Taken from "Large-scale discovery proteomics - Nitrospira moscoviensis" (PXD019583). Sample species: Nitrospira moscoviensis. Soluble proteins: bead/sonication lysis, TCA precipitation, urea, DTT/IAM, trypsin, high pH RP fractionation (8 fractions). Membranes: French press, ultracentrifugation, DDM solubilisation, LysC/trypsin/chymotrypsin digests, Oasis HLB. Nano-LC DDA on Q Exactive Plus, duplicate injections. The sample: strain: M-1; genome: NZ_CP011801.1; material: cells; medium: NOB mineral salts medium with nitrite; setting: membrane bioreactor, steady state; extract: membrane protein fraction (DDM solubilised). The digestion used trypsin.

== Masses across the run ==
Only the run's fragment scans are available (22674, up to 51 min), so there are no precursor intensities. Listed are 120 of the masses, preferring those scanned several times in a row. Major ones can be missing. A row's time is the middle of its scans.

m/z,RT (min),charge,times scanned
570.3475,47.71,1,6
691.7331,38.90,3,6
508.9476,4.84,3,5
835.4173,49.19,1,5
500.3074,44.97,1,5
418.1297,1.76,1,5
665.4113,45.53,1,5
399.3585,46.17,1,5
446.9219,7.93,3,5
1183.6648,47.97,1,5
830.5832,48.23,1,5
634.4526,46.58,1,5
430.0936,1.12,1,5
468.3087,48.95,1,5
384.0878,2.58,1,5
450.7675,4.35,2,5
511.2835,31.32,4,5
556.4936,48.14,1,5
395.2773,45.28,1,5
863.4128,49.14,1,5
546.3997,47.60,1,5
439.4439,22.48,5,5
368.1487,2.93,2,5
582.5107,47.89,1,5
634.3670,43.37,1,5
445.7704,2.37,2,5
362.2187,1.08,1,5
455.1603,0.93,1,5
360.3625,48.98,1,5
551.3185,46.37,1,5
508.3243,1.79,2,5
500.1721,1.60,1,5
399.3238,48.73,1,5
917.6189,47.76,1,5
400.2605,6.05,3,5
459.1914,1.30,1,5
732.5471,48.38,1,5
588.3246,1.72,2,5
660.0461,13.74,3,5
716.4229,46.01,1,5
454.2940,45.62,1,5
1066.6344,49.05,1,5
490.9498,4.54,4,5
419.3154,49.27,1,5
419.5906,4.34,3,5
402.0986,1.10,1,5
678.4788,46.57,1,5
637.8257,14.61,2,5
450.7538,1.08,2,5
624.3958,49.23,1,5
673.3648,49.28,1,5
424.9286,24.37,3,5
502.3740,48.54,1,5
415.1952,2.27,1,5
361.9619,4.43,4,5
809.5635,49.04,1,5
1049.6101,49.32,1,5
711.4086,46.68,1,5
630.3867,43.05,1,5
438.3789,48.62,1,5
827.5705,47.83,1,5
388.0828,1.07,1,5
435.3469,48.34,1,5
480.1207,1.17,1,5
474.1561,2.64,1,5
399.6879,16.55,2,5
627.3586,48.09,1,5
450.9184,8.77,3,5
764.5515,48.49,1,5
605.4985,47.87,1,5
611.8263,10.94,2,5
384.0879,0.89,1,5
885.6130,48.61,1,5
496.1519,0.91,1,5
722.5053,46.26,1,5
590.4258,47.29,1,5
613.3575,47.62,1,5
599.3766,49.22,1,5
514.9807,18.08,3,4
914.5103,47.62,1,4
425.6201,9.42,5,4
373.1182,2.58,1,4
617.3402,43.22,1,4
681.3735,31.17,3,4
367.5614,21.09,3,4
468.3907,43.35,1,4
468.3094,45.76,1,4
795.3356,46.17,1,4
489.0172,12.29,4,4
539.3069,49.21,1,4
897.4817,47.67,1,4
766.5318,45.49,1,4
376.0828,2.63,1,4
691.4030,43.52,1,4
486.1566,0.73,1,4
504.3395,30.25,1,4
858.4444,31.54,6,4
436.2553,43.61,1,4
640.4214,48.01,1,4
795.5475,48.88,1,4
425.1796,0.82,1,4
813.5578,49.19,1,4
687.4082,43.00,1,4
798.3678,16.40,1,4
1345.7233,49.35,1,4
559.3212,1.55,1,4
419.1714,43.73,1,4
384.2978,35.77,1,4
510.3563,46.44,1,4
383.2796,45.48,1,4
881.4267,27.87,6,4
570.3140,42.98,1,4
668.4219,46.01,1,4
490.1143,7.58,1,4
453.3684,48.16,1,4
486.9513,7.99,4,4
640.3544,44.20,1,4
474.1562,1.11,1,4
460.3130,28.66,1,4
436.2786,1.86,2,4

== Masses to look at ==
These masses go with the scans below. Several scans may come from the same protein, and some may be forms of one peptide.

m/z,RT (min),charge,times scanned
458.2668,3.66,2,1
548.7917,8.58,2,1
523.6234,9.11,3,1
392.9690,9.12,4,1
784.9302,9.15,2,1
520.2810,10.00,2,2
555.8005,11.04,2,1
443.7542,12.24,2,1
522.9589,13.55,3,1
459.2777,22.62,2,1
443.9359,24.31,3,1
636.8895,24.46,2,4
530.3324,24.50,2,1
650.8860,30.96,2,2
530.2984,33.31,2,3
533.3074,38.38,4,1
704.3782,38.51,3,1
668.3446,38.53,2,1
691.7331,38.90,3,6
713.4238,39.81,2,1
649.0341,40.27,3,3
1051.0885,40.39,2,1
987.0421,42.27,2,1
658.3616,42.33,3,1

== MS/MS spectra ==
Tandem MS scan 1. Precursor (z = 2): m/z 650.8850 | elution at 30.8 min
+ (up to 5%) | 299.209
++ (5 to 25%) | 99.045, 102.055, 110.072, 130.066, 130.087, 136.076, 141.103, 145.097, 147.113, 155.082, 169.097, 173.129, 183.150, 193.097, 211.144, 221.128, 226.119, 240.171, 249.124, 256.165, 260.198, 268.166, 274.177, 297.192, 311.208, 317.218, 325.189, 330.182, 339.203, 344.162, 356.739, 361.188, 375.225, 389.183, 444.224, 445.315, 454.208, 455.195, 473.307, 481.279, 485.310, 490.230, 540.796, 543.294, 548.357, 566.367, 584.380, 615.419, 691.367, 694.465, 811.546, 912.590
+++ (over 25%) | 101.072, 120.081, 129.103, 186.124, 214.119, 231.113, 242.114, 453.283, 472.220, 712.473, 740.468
Rank 1: [+27.9949]-NVFTVPGIGKLK, probability 85%
Identified fragments:
y_1: 147.113
y_2: 260.198
y_4: 445.315
y_6: 615.419
y_7: 712.473
y_7²⁺: 356.739
y_8: 811.546
y_9: 912.590
b_2: 242.114
b_3: 389.183
b_4: 490.230
y_1-H2O: 129.103
y_1-NH3: 130.087
b_4-H2O: 472.220
a_2: 214.119
a_3: 361.188
int(PG): 155.082
int(GK): 186.124
int(FT-CO): 221.128
int(FT-H2O): 231.113
int(FT): 249.124
int(PGI): 268.166
int(IGK): 299.209
int(PGIG): 325.189
int(PGIGK): 453.283
int(PGIGKL): 566.367
imm F: 120.081

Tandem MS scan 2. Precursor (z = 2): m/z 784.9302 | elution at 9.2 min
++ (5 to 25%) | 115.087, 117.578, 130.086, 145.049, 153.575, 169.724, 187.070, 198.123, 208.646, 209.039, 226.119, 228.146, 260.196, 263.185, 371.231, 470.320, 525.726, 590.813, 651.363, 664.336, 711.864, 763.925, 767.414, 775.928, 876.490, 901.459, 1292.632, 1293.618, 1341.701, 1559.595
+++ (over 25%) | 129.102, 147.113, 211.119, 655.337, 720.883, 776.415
Rank 1: ARIGRNPQTGEEIK, probability 90%
Identified fragments:
y_1: 147.113
y_2: 260.196
y_8: 901.459
y_12: 1341.701
b_2: 228.146
b_11²⁺: 590.813
b_12²⁺: 655.337
b_13²⁺: 711.864
y_1-H2O: 129.102
y_1-NH3: 130.086
y_3-H2O: 371.231
b_2-NH3: 211.119
b_6-NH3: 651.363
b_8-NH3: 876.490
b_12-NH3: 1292.632
parent-H2O²⁺: 775.928
parent-NH3²⁺: 776.415
int(GE): 187.070
int(PQ-CO): 198.123
int(PQ): 226.119

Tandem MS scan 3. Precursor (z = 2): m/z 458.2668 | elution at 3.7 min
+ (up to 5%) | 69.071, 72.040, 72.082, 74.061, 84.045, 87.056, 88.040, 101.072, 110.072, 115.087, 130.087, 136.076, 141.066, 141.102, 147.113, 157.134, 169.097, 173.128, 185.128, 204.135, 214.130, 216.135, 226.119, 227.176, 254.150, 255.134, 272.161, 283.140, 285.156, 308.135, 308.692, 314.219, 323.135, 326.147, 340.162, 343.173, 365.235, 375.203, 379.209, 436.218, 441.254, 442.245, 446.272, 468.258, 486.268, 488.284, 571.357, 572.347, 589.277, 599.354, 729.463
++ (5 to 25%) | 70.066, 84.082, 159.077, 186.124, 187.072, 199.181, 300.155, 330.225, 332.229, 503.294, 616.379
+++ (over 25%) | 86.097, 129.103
Rank 1: DAILGNK[+57.0215]K, probability 75%
Identified fragments:
y_1: 147.113
y_2: 332.229
y_3: 446.272
y_4: 503.294
y_5: 616.379
y_5²⁺: 308.692
y_6: 729.463
y_6²⁺: 365.235
b_2: 187.072
b_3: 300.155
y_1-H2O: 129.103
y_1-NH3: 130.087
y_2-H2O: 314.219
y_4-NH3: 486.268
y_5-NH3: 599.354
a_1: 88.040
a_2: 159.077
a_3: 272.161
int(AI-CO): 157.134
int(AI): 185.128
int(IL-CO): 199.181
int(IL): 227.176
int(LGN): 285.156
imm K-NH3: 84.082
imm L/I: 86.097
imm N: 87.056

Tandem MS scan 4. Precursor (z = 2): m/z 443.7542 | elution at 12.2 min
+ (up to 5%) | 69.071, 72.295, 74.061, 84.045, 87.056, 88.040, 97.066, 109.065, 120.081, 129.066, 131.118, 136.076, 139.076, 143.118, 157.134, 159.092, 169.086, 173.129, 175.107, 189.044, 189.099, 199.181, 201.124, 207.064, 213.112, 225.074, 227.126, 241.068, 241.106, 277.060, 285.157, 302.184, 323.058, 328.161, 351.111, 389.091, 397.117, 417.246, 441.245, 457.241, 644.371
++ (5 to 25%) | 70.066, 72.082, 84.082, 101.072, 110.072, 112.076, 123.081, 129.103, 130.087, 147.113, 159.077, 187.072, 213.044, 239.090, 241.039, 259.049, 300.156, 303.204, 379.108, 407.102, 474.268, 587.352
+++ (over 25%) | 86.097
Rank 1: DAILGNK[+27.9949]K, probability 90%
Identified fragments:
y_1: 147.113
y_2: 303.204
y_3: 417.246
y_4: 474.268
y_5: 587.352
b_2: 187.072
b_3: 300.156
y_1-H2O: 129.103
y_1-NH3: 130.087
y_4-NH3: 457.241
a_1: 88.040
a_2: 159.077
int(LGN): 285.157
int(GNK[+27.9949]): 328.161
int(LGNK[+27.9949]): 441.245
imm K-NH3: 84.082
imm L/I: 86.097
imm N: 87.056

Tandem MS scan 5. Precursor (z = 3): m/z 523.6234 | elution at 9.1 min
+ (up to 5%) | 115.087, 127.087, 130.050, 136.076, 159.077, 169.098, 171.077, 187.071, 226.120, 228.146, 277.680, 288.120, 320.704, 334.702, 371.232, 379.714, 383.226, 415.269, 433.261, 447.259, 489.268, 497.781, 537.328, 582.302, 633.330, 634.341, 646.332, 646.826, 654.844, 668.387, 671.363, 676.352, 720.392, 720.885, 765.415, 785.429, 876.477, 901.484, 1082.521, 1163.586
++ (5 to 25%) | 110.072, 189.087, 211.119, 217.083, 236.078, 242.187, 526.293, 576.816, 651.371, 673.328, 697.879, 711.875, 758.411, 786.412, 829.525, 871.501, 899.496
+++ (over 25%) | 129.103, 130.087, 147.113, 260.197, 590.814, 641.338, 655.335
The same neutral mass as scan 2, in a different charge state and at about the same time. Recurring here: that scan's b_2, b_11²⁺, b_12²⁺, b_13²⁺, y_1 and y_2.
Rank 1: ARIGRNPQTGEEIK, probability 99%
Identified fragments:
y_1: 147.113
y_2: 260.197
y_6: 676.352
y_12²⁺: 671.363
b_2: 228.146
b_5²⁺: 277.680
b_6²⁺: 334.702
b_7²⁺: 383.226
b_8²⁺: 447.259
b_9²⁺: 497.781
b_10²⁺: 526.293
b_11²⁺: 590.814
b_12²⁺: 655.335
b_13²⁺: 711.875
y_1-H2O: 129.103
y_1-NH3: 130.087
y_2-H2O: 242.187
y_3-H2O: 371.232
b_2-NH3: 211.119
b_5-NH3: 537.328
b_6-NH3: 651.371
b_8-NH3: 876.477
b_9-NH3²⁺: 489.268
b_11-NH3: 1163.586
b_11-NH3²⁺: 582.302
b_12-H2O²⁺: 646.332
b_12-NH3²⁺: 646.826
int(TG): 159.077
int(GE): 187.071
int(PQ): 226.120
int(TGE): 288.120

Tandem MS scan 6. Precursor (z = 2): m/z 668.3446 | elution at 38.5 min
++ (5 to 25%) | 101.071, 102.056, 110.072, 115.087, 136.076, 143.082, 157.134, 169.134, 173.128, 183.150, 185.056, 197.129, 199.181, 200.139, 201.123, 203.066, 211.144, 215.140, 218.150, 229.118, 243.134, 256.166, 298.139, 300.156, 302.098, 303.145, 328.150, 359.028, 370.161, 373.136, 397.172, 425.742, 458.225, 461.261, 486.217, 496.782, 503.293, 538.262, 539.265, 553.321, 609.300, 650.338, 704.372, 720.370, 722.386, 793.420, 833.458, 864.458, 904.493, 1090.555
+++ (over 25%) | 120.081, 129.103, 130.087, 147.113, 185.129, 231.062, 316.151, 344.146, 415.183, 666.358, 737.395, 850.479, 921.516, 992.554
Rank 1: DDLAALAYREAK, probability 90%
Identified fragments:
y_1: 147.113
y_2: 218.150
y_4: 503.293
y_5: 666.358
y_6: 737.395
y_7: 850.479
y_7²⁺: 425.742
y_8: 921.516
y_8²⁺: 461.261
y_9: 992.554
y_9²⁺: 496.782
y_10²⁺: 553.321
b_2: 231.062
b_3: 344.146
b_4: 415.183
b_5: 486.217
y_1-H2O: 129.103
y_1-NH3: 130.087
y_2-H2O: 200.139
y_2-NH3: 201.123
y_6-NH3: 720.370
y_7-NH3: 833.458
y_8-NH3: 904.493
b_4-H2O: 397.172
a_2: 203.066
a_3: 316.151
a_5: 458.225
int(AA-CO): 115.087
int(AA): 143.082
int(LA-CO): 157.134
int(LA): 185.129
int(DL): 229.118
int(LAA): 256.166
int(DLA): 300.156
imm E: 102.056
imm Y: 136.076

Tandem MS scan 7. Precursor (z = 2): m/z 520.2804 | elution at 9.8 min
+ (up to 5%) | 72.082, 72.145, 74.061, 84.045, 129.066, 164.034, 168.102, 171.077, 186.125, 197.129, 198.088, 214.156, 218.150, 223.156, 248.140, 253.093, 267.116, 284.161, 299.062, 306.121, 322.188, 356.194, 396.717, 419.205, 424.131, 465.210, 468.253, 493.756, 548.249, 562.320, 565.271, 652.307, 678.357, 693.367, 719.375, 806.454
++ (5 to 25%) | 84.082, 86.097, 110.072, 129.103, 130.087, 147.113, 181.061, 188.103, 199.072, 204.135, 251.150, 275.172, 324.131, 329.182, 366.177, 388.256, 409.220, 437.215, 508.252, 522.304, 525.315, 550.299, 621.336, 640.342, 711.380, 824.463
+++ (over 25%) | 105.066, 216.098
Rank 1: SQIADHLAGK, probability 99%
Identified fragments:
y_1: 147.113
y_2: 204.135
y_3: 275.172
y_4: 388.256
y_5: 525.315
y_6: 640.342
y_7: 711.380
y_7²⁺: 356.194
y_8: 824.463
b_2: 216.098
b_3: 329.182
b_6: 652.307
y_1-H2O: 129.103
y_1-NH3: 130.087
y_2-H2O: 186.125
y_7-H2O: 693.367
y_8-H2O: 806.454
y_9-NH3²⁺: 468.253
b_2-H2O: 198.088
b_2-NH3: 199.072
a_2: 188.103
int(AG): 129.066
int(HL-CO): 223.156
int(HL): 251.150
int(DH): 253.093
int(HLA): 322.188
int(ADH): 324.131
int(DHL): 366.177
int(IADH): 437.215
imm Q-NH3: 84.045
imm K-NH3: 84.082
imm L/I: 86.097
imm H: 110.072

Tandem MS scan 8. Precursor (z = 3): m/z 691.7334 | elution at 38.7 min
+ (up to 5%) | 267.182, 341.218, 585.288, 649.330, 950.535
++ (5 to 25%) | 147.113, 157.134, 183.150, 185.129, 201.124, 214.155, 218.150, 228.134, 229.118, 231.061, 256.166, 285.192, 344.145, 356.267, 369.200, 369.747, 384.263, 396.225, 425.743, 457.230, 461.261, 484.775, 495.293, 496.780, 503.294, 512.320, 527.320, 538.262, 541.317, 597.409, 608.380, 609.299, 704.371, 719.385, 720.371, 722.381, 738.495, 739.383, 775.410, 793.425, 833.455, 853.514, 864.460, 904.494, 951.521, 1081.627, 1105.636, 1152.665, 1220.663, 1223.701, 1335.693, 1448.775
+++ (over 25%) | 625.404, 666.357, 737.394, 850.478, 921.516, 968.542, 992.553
Relative to scan 6, this peptide measures about 737.50 Da heavier. Recurring here: that scan's y_5, y_6, y_7, y_7²⁺, y_8, y_8²⁺, y_9 and y_9²⁺. Moved by the same mass: that scan's b_3 to 1081.627 (b_10 here), b_4 to 1152.665 (b_11 here), b_5 to 1223.701 (b_12 here).
Rank 1: KGVVQILDDLAALAYREAK, probability 99%
Identified fragments:
y_1: 147.113
y_2: 218.150
y_4: 503.294
y_5: 666.357
y_6: 737.394
y_6²⁺: 369.200
y_7: 850.478
y_7²⁺: 425.743
y_8: 921.516
y_8²⁺: 461.261
y_9: 992.553
y_9²⁺: 496.780
y_10: 1105.636
y_11: 1220.663
y_12: 1335.693
y_13: 1448.775
b_3: 285.192
b_4: 384.263
b_5: 512.320
b_6: 625.404
b_7: 738.495
b_7²⁺: 369.747
b_8: 853.514
b_9: 968.542
b_9²⁺: 484.775
b_10: 1081.627
b_10²⁺: 541.317
b_11: 1152.665
b_12: 1223.701
y_2-NH3: 201.124
y_5-NH3: 649.330
y_6-H2O: 719.385
y_6-NH3: 720.371
y_7-NH3: 833.455
y_8-NH3: 904.494
b_3-H2O: 267.182
b_5-NH3: 495.293
b_6-NH3: 608.380
b_9-H2O: 950.535
b_9-NH3: 951.521
a_4: 356.267
a_6: 597.409
int(LA-CO): 157.134
int(LA): 185.129
int(VQ): 228.134
int(LD): 229.118
int(DD): 231.061
int(GVV): 256.166
int(VQI): 341.218
int(LDD): 344.145
int(ILDD): 457.230

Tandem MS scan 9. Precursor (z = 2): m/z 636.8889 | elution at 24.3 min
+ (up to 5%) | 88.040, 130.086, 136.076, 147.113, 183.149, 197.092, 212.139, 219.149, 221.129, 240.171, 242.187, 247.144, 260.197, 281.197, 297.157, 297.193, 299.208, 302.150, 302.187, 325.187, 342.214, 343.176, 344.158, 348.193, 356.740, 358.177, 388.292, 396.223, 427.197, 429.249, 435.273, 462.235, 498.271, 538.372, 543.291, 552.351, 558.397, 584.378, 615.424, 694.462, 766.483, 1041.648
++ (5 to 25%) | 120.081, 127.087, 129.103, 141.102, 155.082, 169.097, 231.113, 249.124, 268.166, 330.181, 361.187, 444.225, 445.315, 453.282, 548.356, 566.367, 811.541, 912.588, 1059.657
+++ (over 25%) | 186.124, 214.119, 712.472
Relative to scan 1, this peptide measures about 27.99 Da lighter. Recurring here: that scan's y_1, y_2, y_4, y_6, y_7, y_7²⁺, y_8 and y_9. Moved by the same mass: that scan's b_2 to 214.119, b_3 to 361.187, b_4 to 462.235.
Rank 1: NVFTVPGIGKLK, probability 99%
Identified fragments:
y_1: 147.113
y_2: 260.197
y_3: 388.292
y_4: 445.315
y_5: 558.397
y_6: 615.424
y_7: 712.472
y_7²⁺: 356.740
y_8: 811.541
y_9: 912.588
y_10: 1059.657
b_2: 214.119
b_3: 361.187
b_4: 462.235
y_1-H2O: 129.103
y_1-NH3: 130.086
y_2-H2O: 242.187
y_10-H2O: 1041.648
b_2-NH3: 197.092
b_3-H2O: 343.176
b_3-NH3: 344.158
b_4-H2O: 444.225
b_5-H2O: 543.291
a_2: 186.124
int(PG-CO): 127.087
int(PG): 155.082
int(VF-CO): 219.149
int(FT-CO): 221.129
int(FT-H2O): 231.113
int(VF): 247.144
int(FT): 249.124
int(PGI): 268.166
int(IGK): 299.208
int(PGIG): 325.187
int(VFT-H2O): 330.181
int(VFT): 348.193
int(PGIGK): 453.282
int(PGIGKL): 566.367
imm F: 120.081

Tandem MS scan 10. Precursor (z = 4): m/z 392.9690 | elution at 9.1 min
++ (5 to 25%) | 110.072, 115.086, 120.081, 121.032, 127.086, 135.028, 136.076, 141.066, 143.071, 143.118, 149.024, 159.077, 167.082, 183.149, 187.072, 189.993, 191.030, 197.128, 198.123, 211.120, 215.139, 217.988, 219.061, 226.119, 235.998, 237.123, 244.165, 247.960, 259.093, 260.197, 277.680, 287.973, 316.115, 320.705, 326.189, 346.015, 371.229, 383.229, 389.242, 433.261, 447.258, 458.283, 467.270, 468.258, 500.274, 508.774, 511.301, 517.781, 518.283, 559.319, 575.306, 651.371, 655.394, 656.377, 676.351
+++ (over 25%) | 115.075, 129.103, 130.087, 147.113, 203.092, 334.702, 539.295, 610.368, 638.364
Same neutral mass as scan 5, in a different charge state and at about the same time. Shared peaks include scan 5's b_5²⁺, b_6²⁺, b_7²⁺, b_8²⁺, y_1, y_2 and y_6.
Rank 1: ARIGRNPQTGEEIK, probability 99%
Identified fragments:
y_1: 147.113
y_2: 260.197
y_3: 389.242
y_4: 518.283
y_5: 575.306
y_6: 676.351
b_5²⁺: 277.680
b_6²⁺: 334.702
b_7²⁺: 383.229
b_8²⁺: 447.258
y_1-H2O: 129.103
y_1-NH3: 130.087
y_3-H2O: 371.229
y_4-H2O: 500.274
b_2-NH3: 211.120
b_6-NH3: 651.371
b_6-NH3²⁺: 326.189
b_10-NH3²⁺: 517.781
int(GEE): 316.115

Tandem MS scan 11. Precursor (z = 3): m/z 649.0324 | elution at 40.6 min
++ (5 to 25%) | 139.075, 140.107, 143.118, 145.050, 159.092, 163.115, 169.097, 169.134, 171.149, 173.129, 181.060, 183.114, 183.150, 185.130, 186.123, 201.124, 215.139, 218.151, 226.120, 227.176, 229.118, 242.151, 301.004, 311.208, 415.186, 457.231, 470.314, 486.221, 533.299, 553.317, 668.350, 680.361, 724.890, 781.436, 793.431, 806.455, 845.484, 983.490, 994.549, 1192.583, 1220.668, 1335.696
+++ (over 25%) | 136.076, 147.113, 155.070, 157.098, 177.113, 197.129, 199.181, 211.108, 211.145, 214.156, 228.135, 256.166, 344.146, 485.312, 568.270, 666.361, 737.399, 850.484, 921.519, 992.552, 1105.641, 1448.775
Compared with scan 8, the neutral mass is about 128.10 Da lighter. The peaks in common include scan 8's y_6, y_7, y_8, y_9, y_10, y_11, y_12 and y_13. Shifted by that mass: scan 8's b_4 to 256.166 (b_3 here).
Rank 1: GVVQILDDLAALAYREAK, probability 99%
Identified fragments:
y_1: 147.113
y_2: 218.151
y_5: 666.361
y_6: 737.399
y_7: 850.484
y_8: 921.519
y_9: 992.552
y_10: 1105.641
y_11: 1220.668
y_12: 1335.696
y_12²⁺: 668.350
y_13: 1448.775
y_13²⁺: 724.890
y_14²⁺: 781.436
b_2: 157.098
b_3: 256.166
y_2-NH3: 201.124
int(LA): 185.130
int(IL-CO): 199.181
int(QI-CO): 214.156
int(IL): 227.176
int(VQ): 228.135
int(LD): 229.118
int(QI): 242.151
int(LDD): 344.146
int(DDLA): 415.186
int(ILDD): 457.231
imm Y: 136.076

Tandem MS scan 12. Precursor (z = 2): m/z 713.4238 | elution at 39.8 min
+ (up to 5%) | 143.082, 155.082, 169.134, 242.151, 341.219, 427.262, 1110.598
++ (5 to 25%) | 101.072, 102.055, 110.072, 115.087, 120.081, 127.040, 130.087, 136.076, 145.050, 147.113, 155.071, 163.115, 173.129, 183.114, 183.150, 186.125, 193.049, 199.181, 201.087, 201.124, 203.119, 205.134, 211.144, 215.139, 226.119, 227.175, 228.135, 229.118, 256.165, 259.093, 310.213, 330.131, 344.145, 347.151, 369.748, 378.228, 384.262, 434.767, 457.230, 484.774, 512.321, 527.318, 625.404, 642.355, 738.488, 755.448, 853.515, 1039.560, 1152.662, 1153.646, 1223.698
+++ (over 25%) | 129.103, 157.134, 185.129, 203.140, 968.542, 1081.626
Against scan 8, this peptide measures about 647.35 Da lighter. Shared peaks include that scan's b_7, b_7²⁺, b_8, b_9, b_9²⁺, b_10, b_11 and b_12. Shifted by that mass: that scan's y_7 to 203.140 (y_2 here).
Rank 1: KGVVQILDDLAALA, probability 99%
Identified fragments:
y_2: 203.140
b_2: 186.125
b_4: 384.262
b_5: 512.321
b_6: 625.404
b_7: 738.488
b_7²⁺: 369.748
b_8: 853.515
b_8²⁺: 427.262
b_9: 968.542
b_9²⁺: 484.774
b_10: 1081.626
b_11: 1152.662
b_12: 1223.698
y_2-H2O: 185.129
y_3-H2O: 256.165
int(VQI): 341.219
int(LDD): 344.145
int(ILDD): 457.230
imm Q: 101.072

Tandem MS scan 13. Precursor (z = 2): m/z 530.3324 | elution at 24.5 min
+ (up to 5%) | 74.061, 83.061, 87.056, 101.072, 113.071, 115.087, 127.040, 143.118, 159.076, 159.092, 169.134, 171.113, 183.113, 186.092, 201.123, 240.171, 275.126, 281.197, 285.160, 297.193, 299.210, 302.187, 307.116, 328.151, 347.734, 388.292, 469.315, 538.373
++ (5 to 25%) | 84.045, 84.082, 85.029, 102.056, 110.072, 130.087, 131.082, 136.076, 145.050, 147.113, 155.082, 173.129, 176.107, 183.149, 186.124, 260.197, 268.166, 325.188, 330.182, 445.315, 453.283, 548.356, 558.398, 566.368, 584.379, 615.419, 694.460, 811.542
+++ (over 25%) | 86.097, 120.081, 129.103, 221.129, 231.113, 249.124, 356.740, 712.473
Against scan 9, this peptide measures about 213.11 Da lighter. Recurring here: scan 9's y_2, y_3, y_4, y_5, y_6, y_7, y_7²⁺ and y_8. Moved by the same mass: scan 9's b_4 to 249.124 (b_2 here).
Rank 1: FTVPGIGKLK, probability 99%
Identified fragments:
y_1: 147.113
y_2: 260.197
y_3: 388.292
y_4: 445.315
y_5: 558.398
y_6: 615.419
y_7: 712.473
y_7²⁺: 356.740
y_8: 811.542
b_2: 249.124
y_1-H2O: 129.103
y_1-NH3: 130.087
b_2-H2O: 231.113
b_3-H2O: 330.182
a_2: 221.129
int(GI-CO): 143.118
int(PG): 155.082
int(GI): 171.113
int(TV-CO): 173.129
int(TV-H2O): 183.113
int(GK): 186.124
int(TV): 201.123
int(PGI): 268.166
int(IGK): 299.210
int(PGIG): 325.188
int(PGIGK): 453.283
int(PGIGKL): 566.368
imm T: 74.061
imm K-NH3: 84.082
imm L/I: 86.097
imm F: 120.081

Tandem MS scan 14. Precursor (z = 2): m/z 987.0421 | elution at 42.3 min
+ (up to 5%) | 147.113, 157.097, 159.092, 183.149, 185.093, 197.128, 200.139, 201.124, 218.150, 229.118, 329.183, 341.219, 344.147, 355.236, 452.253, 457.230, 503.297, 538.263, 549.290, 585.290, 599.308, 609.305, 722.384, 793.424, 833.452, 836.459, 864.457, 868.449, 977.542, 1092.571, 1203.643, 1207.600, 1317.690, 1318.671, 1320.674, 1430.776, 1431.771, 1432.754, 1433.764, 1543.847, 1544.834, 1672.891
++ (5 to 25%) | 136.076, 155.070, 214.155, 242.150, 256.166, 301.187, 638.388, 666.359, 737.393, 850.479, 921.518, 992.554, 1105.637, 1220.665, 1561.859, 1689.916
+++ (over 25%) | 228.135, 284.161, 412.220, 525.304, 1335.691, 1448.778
Compared with scan 11, this peptide measures about 27.99 Da heavier. Recurring here: that scan's y_6, y_7, y_8, y_9, y_10, y_11, y_12 and y_13. Moved by the same mass: scan 11's b_2 to 185.093, b_3 to 284.161.
Rank 1: [+27.9949]-GVVQILDDLAALAYREAK, probability 90%
Identified fragments:
y_1: 147.113
y_2: 218.150
y_4: 503.297
y_5: 666.359
y_6: 737.393
y_7: 850.479
y_8: 921.518
y_9: 992.554
y_10: 1105.637
y_11: 1220.665
y_12: 1335.691
y_13: 1448.778
y_14: 1561.859
y_15: 1689.916
b_2: 185.093
b_3: 284.161
b_4: 412.220
b_5: 525.304
b_6: 638.388
b_8: 868.449
y_2-H2O: 200.139
y_2-NH3: 201.124
y_3-H2O: 329.183
y_7-NH3: 833.452
y_11-NH3: 1203.643
y_12-H2O: 1317.690
y_12-NH3: 1318.671
y_13-H2O: 1430.776
y_14-H2O: 1543.847
y_14-NH3: 1544.834
y_15-NH3: 1672.891
y_15-H2O²⁺: 836.459
a_2: 157.097
a_3: 256.166
int(QI-CO): 214.155
int(VQ): 228.135
int(LD): 229.118
int(QI): 242.150
int(VQI): 341.219
int(LDD): 344.147
int(QIL): 355.236
int(ILDD): 457.230
imm Y: 136.076
y_13-H2O isotope: 1431.771

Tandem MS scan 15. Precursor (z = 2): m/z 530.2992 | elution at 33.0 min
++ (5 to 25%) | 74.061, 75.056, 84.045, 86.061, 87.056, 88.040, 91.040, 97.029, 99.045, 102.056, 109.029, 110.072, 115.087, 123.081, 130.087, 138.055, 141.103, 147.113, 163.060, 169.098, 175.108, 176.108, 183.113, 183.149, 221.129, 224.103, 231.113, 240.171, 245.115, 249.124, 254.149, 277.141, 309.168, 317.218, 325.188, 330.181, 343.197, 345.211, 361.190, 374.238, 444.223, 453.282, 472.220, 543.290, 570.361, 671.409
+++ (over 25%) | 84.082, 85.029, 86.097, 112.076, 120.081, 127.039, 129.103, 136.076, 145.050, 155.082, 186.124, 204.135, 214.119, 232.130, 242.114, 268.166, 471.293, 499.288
Against scan 1, the neutral mass is about 241.17 Da lighter. The peaks in common include that scan's b_2 and y_1. Shifted by that mass: scan 1's y_6 to 374.238 (y_4 here), y_7 to 471.293 (y_5 here), y_8 to 570.361 (y_6 here), y_9 to 671.409 (y_7 here).
Rank 1: [+27.9949]-NVFTVPGIGK, probability 85%
Identified fragments:
y_1: 147.113
y_2: 204.135
y_3: 317.218
y_4: 374.238
y_5: 471.293
y_6: 570.361
y_7: 671.409
b_2: 242.114
y_1-H2O: 129.103
y_1-NH3: 130.087
y_2-H2O: 186.124
b_2-H2O: 224.103
b_4-H2O: 472.220
a_2: 214.119
a_3: 361.190
int(VPG): 254.149
int(PGI): 268.166
int(PGIG): 325.188
imm T: 74.061
imm K-NH3: 84.082
imm L/I: 86.097
imm N: 87.056
imm F: 120.081

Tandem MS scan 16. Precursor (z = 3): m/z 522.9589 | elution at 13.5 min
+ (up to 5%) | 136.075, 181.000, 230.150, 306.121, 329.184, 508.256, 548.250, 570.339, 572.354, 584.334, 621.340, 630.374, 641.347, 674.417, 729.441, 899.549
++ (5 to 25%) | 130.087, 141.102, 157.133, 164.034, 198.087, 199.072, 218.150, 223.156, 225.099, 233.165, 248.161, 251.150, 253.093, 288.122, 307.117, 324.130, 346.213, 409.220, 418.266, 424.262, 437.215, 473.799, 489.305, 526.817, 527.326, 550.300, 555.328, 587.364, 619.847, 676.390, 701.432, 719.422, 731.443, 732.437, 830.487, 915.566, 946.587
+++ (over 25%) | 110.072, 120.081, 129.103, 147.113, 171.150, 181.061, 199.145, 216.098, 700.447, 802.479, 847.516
Relative to scan 7, this peptide measures about 527.31 Da heavier. Recurring here: that scan's b_2, b_3 and y_1. Shifted by that mass, divided by the ion's charge: that scan's y_2 to 731.443 (y_7 here), y_3 to 802.479 (y_8 here), y_4 to 915.566 (y_9 here), y_7²⁺ to 619.847 (y_12²⁺ here).
Rank 1: SQIADHLAGK[+57.0215]AGITK, probability 90%
Identified fragments:
y_1: 147.113
y_2: 248.161
y_4: 418.266
y_5: 489.305
y_6: 674.417
y_7: 731.443
y_8: 802.479
y_9: 915.566
y_10²⁺: 526.817
y_11²⁺: 584.334
y_12²⁺: 619.847
y_13²⁺: 676.390
b_2: 216.098
b_3: 329.184
y_1-H2O: 129.103
y_1-NH3: 130.087
y_2-H2O: 230.150
b_2-H2O: 198.087
b_2-NH3: 199.072
int(ADH): 324.130
int(IADH): 437.215
imm H: 110.072

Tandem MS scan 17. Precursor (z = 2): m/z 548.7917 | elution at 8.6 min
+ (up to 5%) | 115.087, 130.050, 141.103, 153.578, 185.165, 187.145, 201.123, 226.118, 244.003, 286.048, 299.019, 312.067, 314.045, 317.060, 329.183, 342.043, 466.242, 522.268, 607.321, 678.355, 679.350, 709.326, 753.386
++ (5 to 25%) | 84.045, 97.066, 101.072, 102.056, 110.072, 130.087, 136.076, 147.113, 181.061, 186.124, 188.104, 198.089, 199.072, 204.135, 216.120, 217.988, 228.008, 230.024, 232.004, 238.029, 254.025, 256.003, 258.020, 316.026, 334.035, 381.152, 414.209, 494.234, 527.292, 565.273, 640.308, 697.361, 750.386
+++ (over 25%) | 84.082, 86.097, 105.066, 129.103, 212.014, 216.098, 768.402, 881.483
Against scan 7, this peptide measures about 57.02 Da heavier. The peaks in common include scan 7's b_2, b_3, y_1 and y_2. Moved by the same mass: scan 7's b_6 to 709.326, y_6 to 697.361, y_7 to 768.402, y_8 to 881.483.
Rank 1: SQIADH[+57.0215]LAGK, probability 55%; or SQIAD[+57.0215]HLAGK, probability 20%
The site of the modification is ambiguous.
Identified fragments for the leading candidate:
y_1: 147.113
y_2: 204.135
y_6: 697.361
y_7: 768.402
y_8: 881.483
b_2: 216.098
b_3: 329.183
b_6: 709.326
y_1-H2O: 129.103
y_1-NH3: 130.087
y_2-H2O: 186.124
y_6-H2O: 679.350
y_7-H2O: 750.386
b_2-H2O: 198.089
b_2-NH3: 199.072
a_2: 188.104
int(ADH[+57.0215]): 381.152
int(IADH[+57.0215]): 494.234
imm Q-NH3: 84.045
imm K-NH3: 84.082
imm L/I: 86.097
imm Q: 101.072
imm H: 110.072

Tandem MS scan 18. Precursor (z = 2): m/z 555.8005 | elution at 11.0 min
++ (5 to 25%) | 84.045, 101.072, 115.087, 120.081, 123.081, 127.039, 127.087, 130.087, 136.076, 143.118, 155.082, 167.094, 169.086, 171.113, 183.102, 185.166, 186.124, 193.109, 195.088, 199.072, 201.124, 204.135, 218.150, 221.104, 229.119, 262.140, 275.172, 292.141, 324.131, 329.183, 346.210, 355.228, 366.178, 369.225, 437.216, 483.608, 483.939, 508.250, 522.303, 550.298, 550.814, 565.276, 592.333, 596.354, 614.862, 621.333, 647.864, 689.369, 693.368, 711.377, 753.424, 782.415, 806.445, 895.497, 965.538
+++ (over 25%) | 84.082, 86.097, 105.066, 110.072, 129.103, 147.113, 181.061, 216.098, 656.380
Against scan 7, the neutral mass is about 71.04 Da heavier. The peaks in common include that scan's b_2 and b_3. Shifted by that mass: scan 7's y_1 to 218.150 (y_2 here), y_2 to 275.172 (y_3 here), y_3 to 346.210 (y_4 here), y_5 to 596.354 (y_6 here), y_6 to 711.377 (y_7 here).
Rank 1: SQIADHLAGKA, probability 99%
Identified fragments:
y_2: 218.150
y_3: 275.172
y_4: 346.210
y_6: 596.354
y_7: 711.377
y_8: 782.415
y_9: 895.497
b_2: 216.098
b_3: 329.183
y_2-NH3: 201.124
y_7-H2O: 693.368
b_2-NH3: 199.072
int(ADH): 324.131
int(DHL): 366.178
int(IADH): 437.216
imm Q-NH3: 84.045
imm K-NH3: 84.082
imm L/I: 86.097
imm Q: 101.072
imm H: 110.072

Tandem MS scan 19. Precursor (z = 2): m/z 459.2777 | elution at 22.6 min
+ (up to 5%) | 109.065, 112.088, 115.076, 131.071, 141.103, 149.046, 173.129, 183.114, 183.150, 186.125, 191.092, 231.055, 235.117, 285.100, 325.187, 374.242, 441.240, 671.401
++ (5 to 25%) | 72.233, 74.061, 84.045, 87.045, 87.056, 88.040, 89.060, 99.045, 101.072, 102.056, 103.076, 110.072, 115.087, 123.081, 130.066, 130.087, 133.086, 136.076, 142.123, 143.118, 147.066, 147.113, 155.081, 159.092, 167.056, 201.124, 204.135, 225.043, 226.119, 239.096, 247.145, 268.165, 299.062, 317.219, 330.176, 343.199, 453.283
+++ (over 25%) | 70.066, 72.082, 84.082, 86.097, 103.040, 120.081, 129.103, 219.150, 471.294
Relative to scan 15, the neutral mass is about 142.04 Da lighter. The peaks in common include scan 15's y_1, y_2, y_3, y_4 and y_5.
Rank 1: VFTVPGIGK, probability 95%
Identified fragments:
y_1: 147.113
y_2: 204.135
y_3: 317.219
y_4: 374.242
y_5: 471.294
b_2: 247.145
y_1-H2O: 129.103
y_1-NH3: 130.087
y_2-H2O: 186.125
a_2: 219.150
int(PG): 155.081
int(TV-CO): 173.129
int(TV-H2O): 183.114
int(TV): 201.124
int(PGI): 268.165
int(PGIG): 325.187
imm P: 70.066
imm V: 72.082
imm T: 74.061
imm K-NH3: 84.082
imm L/I: 86.097
imm F: 120.081

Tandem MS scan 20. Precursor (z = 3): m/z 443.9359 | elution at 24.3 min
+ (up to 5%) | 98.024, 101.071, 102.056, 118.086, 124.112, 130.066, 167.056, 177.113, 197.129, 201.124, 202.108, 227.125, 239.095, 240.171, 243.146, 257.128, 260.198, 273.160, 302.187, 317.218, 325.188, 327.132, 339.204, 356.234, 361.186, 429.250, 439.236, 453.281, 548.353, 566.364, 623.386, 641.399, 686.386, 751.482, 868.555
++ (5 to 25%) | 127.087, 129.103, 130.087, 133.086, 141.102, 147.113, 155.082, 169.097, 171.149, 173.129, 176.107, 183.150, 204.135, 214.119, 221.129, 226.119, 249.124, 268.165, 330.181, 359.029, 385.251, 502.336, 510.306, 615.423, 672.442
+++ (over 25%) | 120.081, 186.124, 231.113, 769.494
Against scan 9, the neutral mass is about 57.02 Da heavier. Shared peaks include scan 9's b_2, b_3, y_1 and y_2. Shifted by that mass, divided by the ion's charge: that scan's y_4 to 502.336, y_5 to 615.423, y_6 to 672.442, y_7 to 769.494, y_7²⁺ to 385.251.
Rank 1: NVFTVPGIGK[+57.0215]LK, probability 70%
Identified fragments:
y_1: 147.113
y_2: 260.198
y_4: 502.336
y_5: 615.423
y_6: 672.442
y_7: 769.494
y_7²⁺: 385.251
y_8: 868.555
b_2: 214.119
b_3: 361.186
y_1-H2O: 129.103
y_1-NH3: 130.087
a_2: 186.124
int(PG-CO): 127.087
int(PG): 155.082
int(TV-CO): 173.129
int(VP): 197.129
int(TV): 201.124
int(FT-CO): 221.129
int(FT-H2O): 231.113
int(GK[+57.0215]): 243.146
int(FT): 249.124
int(PGI): 268.165
int(PGIG): 325.188
int(PGIGK[+57.0215]): 510.306
int(PGIGK[+57.0215]L): 623.386
imm F: 120.081

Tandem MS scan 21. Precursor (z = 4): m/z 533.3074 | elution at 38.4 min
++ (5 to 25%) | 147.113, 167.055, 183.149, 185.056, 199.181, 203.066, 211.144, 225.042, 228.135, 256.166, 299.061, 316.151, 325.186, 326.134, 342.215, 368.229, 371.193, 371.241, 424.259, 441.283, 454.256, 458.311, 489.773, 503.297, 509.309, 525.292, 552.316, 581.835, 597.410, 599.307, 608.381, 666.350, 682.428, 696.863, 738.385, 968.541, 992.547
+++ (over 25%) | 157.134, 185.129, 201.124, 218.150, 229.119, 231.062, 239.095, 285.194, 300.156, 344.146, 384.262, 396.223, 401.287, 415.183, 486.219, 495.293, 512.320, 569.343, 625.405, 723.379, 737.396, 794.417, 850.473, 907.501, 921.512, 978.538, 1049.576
Relative to scan 8, this peptide measures about 57.02 Da heavier. Shared peaks include scan 8's b_3, b_4, b_5, b_6, b_9, y_1 and y_2. Shifted by that mass, divided by the ion's charge: scan 8's y_5 to 723.379, y_6 to 794.417, y_7 to 907.501, y_7²⁺ to 454.256, y_8 to 978.538.
Rank 1: KGVVQILDDLAALAYRE[+57.0215]AK, probability 60%
Identified fragments:
y_1: 147.113
y_2: 218.150
y_5: 723.379
y_6: 794.417
y_7: 907.501
y_7²⁺: 454.256
y_8: 978.538
y_8²⁺: 489.773
y_9: 1049.576
y_9²⁺: 525.292
y_10²⁺: 581.835
y_12²⁺: 696.863
b_3: 285.194
b_4: 384.262
b_5: 512.320
b_6: 625.405
b_9: 968.541
b_18²⁺: 992.547
y_2-NH3: 201.124
b_5-NH3: 495.293
b_6-NH3: 608.381
a_6: 597.410
int(LA-CO): 157.134
int(LA): 185.129
int(DD-CO): 203.066
int(VQ): 228.135
int(LD): 229.119
int(DD): 231.062
int(GVV): 256.166
int(DLA): 300.156
int(LDD): 344.146
int(DLAA): 371.193
int(DDLA): 415.183

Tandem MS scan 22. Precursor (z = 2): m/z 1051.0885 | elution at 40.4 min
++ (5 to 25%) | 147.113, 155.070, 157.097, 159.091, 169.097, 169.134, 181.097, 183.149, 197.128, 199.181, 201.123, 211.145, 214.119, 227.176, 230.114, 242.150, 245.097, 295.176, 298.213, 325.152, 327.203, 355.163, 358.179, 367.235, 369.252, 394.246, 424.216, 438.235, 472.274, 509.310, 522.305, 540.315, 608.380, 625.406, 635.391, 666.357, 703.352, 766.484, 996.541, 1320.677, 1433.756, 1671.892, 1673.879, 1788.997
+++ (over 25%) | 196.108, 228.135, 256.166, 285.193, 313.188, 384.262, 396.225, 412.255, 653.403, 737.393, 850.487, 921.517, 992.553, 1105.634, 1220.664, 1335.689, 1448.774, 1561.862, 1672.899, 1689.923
Compared with scan 8, the neutral mass is about 27.98 Da heavier. Recurring here: scan 8's y_6, y_7, y_8, y_9, y_10, y_11, y_12 and y_13. Shifted by that mass: that scan's b_4 to 412.255, b_5 to 540.315, b_6 to 653.403, b_7 to 766.484, b_9 to 996.541.
Rank 1: [+27.9949]-KGVVQILDDLAALAYREAK, probability 90%
Identified fragments:
y_1: 147.113
y_5: 666.357
y_6: 737.393
y_7: 850.487
y_8: 921.517
y_9: 992.553
y_10: 1105.634
y_11: 1220.664
y_12: 1335.689
y_13: 1448.774
y_14: 1561.862
y_15: 1689.923
y_16: 1788.997
b_1: 157.097
b_2: 214.119
b_3: 313.188
b_4: 412.255
b_5: 540.315
b_6: 653.403
b_7: 766.484
b_9: 996.541
y_2-NH3: 201.123
y_15-H2O: 1671.892
y_15-NH3: 1672.899
b_2-H2O: 196.108
b_3-H2O: 295.176
b_4-H2O: 394.246
b_5-H2O: 522.305
b_6-H2O: 635.391
a_3: 285.193
a_4: 384.262
a_6: 625.406
int(IL-CO): 199.181
int(IL): 227.176
int(VQ): 228.135
int(QI): 242.150
int(GVV): 256.166
int(VVQ): 327.203
int(LAAL): 369.252

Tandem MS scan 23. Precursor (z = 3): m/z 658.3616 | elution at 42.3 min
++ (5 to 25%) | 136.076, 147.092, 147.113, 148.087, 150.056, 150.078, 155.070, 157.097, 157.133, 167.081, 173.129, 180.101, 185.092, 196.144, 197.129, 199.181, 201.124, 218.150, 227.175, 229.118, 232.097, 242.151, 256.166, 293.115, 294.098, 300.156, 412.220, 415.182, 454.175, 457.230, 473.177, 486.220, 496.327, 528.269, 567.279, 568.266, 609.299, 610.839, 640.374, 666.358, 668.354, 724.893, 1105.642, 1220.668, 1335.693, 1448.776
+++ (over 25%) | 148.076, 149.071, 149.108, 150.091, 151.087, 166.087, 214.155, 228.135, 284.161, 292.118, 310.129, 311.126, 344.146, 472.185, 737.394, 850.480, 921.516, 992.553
The same neutral mass as scan 14, in a different charge state and at about the same time. The peaks in common include that scan's y_6, y_7, y_8, y_9, y_10, y_11, y_12 and y_13.
Rank 1: [+27.9949]-GVVQILDDLAALAYREAK, probability 85%
Identified fragments:
y_1: 147.113
y_2: 218.150
y_5: 666.358
y_6: 737.394
y_7: 850.480
y_8: 921.516
y_9: 992.553
y_10: 1105.642
y_11: 1220.668
y_11²⁺: 610.839
y_12: 1335.693
y_12²⁺: 668.354
y_13: 1448.776
y_13²⁺: 724.893
b_2: 185.092
b_3: 284.161
b_4: 412.220
y_2-NH3: 201.124
b_2-H2O: 167.081
a_2: 157.097
a_3: 256.166
int(DLA): 300.156
int(LDD): 344.146
int(DDLA): 415.182
int(ILDD): 457.230
imm Y: 136.076

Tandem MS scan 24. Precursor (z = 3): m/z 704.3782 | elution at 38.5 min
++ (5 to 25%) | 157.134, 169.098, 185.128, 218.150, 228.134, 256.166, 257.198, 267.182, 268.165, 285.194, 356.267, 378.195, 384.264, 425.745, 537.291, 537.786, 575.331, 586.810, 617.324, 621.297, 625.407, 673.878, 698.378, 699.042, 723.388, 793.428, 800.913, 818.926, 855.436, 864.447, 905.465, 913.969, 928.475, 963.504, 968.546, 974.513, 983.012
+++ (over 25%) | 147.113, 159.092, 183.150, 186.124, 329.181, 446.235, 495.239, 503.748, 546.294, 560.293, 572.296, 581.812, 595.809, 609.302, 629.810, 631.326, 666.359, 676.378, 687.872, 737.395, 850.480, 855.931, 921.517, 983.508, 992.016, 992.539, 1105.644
Relative to scan 8, this peptide measures about 37.93 Da heavier. Shared peaks include that scan's y_1, y_2, y_5, y_6, y_7, y_7²⁺, y_8 and y_10. Shifted by that mass, divided by the ion's charge: scan 8's b_9²⁺ to 503.748, b_10²⁺ to 560.293.
Rank 1: KGVVQILDDLAALAYREAK with a calcium ion in place of two protons (+37.947 Da); the site is not settled, probability 90%
Identified fragments:
y_1: 147.113
y_2: 218.150
y_5: 666.359
y_6: 737.395
y_7: 850.480
y_7²⁺: 425.745
y_8: 921.517
y_10: 1105.644
y_16²⁺: 913.969
y_17²⁺: 963.504
y_18²⁺: 992.016
b_2: 186.124
b_3: 285.194
b_4: 384.264
b_6: 625.407
b_8²⁺: 446.235
b_9²⁺: 503.748
b_10²⁺: 560.293
b_11²⁺: 595.809
b_12²⁺: 631.326
b_13²⁺: 687.872
b_14²⁺: 723.388
b_18²⁺: 983.012
y_3-H2O: 329.181
y_15-H2O²⁺: 855.436
y_15-NH3²⁺: 855.931
y_16-NH3²⁺: 905.465
y_18-NH3²⁺: 983.508
b_2-NH3: 169.098
b_3-H2O: 267.182
b_3-NH3: 268.165
b_9-NH3²⁺: 495.239
b_11-H2O²⁺: 586.810
a_3: 257.198
a_4: 356.267
parent-H2O³⁺: 698.378
int(LA-CO): 157.134
int(LA): 185.128
int(VQ): 228.134
int(GVV): 256.166

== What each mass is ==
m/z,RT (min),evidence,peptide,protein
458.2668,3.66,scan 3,DAILGNK[+57.0215]K (uncertain),"hupB, if the peptide is right"
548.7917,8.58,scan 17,SQIADH[+57.0215]LAGK (uncertain),"hupB, if the peptide is right"
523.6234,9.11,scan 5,ARIGRNPQTGEEIK,hupB
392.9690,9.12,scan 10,ARIGRNPQTGEEIK,hupB
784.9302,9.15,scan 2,ARIGRNPQTGEEIK,hupB
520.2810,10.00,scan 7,SQIADHLAGK,hupB
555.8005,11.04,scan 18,SQIADHLAGKA,hupB
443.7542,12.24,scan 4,DAILGNK[+27.9949]K,hupB
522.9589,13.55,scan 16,SQIADHLAGK[+57.0215]AGITK,hupB
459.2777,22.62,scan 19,VFTVPGIGK,hupB
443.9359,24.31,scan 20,NVFTVPGIGK[+57.0215]LK (uncertain),"hupB, if the peptide is right"
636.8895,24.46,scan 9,NVFTVPGIGKLK,hupB
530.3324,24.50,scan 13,FTVPGIGKLK,hupB
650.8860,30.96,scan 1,[+27.9949]-NVFTVPGIGKLK,hupB
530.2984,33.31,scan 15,[+27.9949]-NVFTVPGIGK,hupB
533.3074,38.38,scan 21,KGVVQILDDLAALAYRE[+57.0215]AK (uncertain),"hupB, if the peptide is right"
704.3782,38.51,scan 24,"KGVVQILDDLAALAYREAK, carrying a calcium ion in place of two protons (+37.947 Da) at an undetermined site",hupB
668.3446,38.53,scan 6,DDLAALAYREAK,hupB
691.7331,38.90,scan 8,KGVVQILDDLAALAYREAK,hupB
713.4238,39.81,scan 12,KGVVQILDDLAALA,hupB
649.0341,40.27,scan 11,GVVQILDDLAALAYREAK,hupB
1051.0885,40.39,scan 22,[+27.9949]-KGVVQILDDLAALAYREAK,hupB
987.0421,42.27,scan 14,[+27.9949]-GVVQILDDLAALAYREAK,hupB
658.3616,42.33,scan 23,[+27.9949]-GVVQILDDLAALAYREAK,hupB

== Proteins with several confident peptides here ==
- Scans 1, 2, 4, 5, 6, 7, 8, 9, 10, 11, 12, 13, 14, 15, 16, 18, 19, 22, 23 and 24: 13 peptides of Viral histone-like protein (hupB, A0A0K2GIF8). These scans cover residues 8-53, 59-72 and 89-96 of its 96 residues. Scans 3, 17, 20 and 21 may belong here too.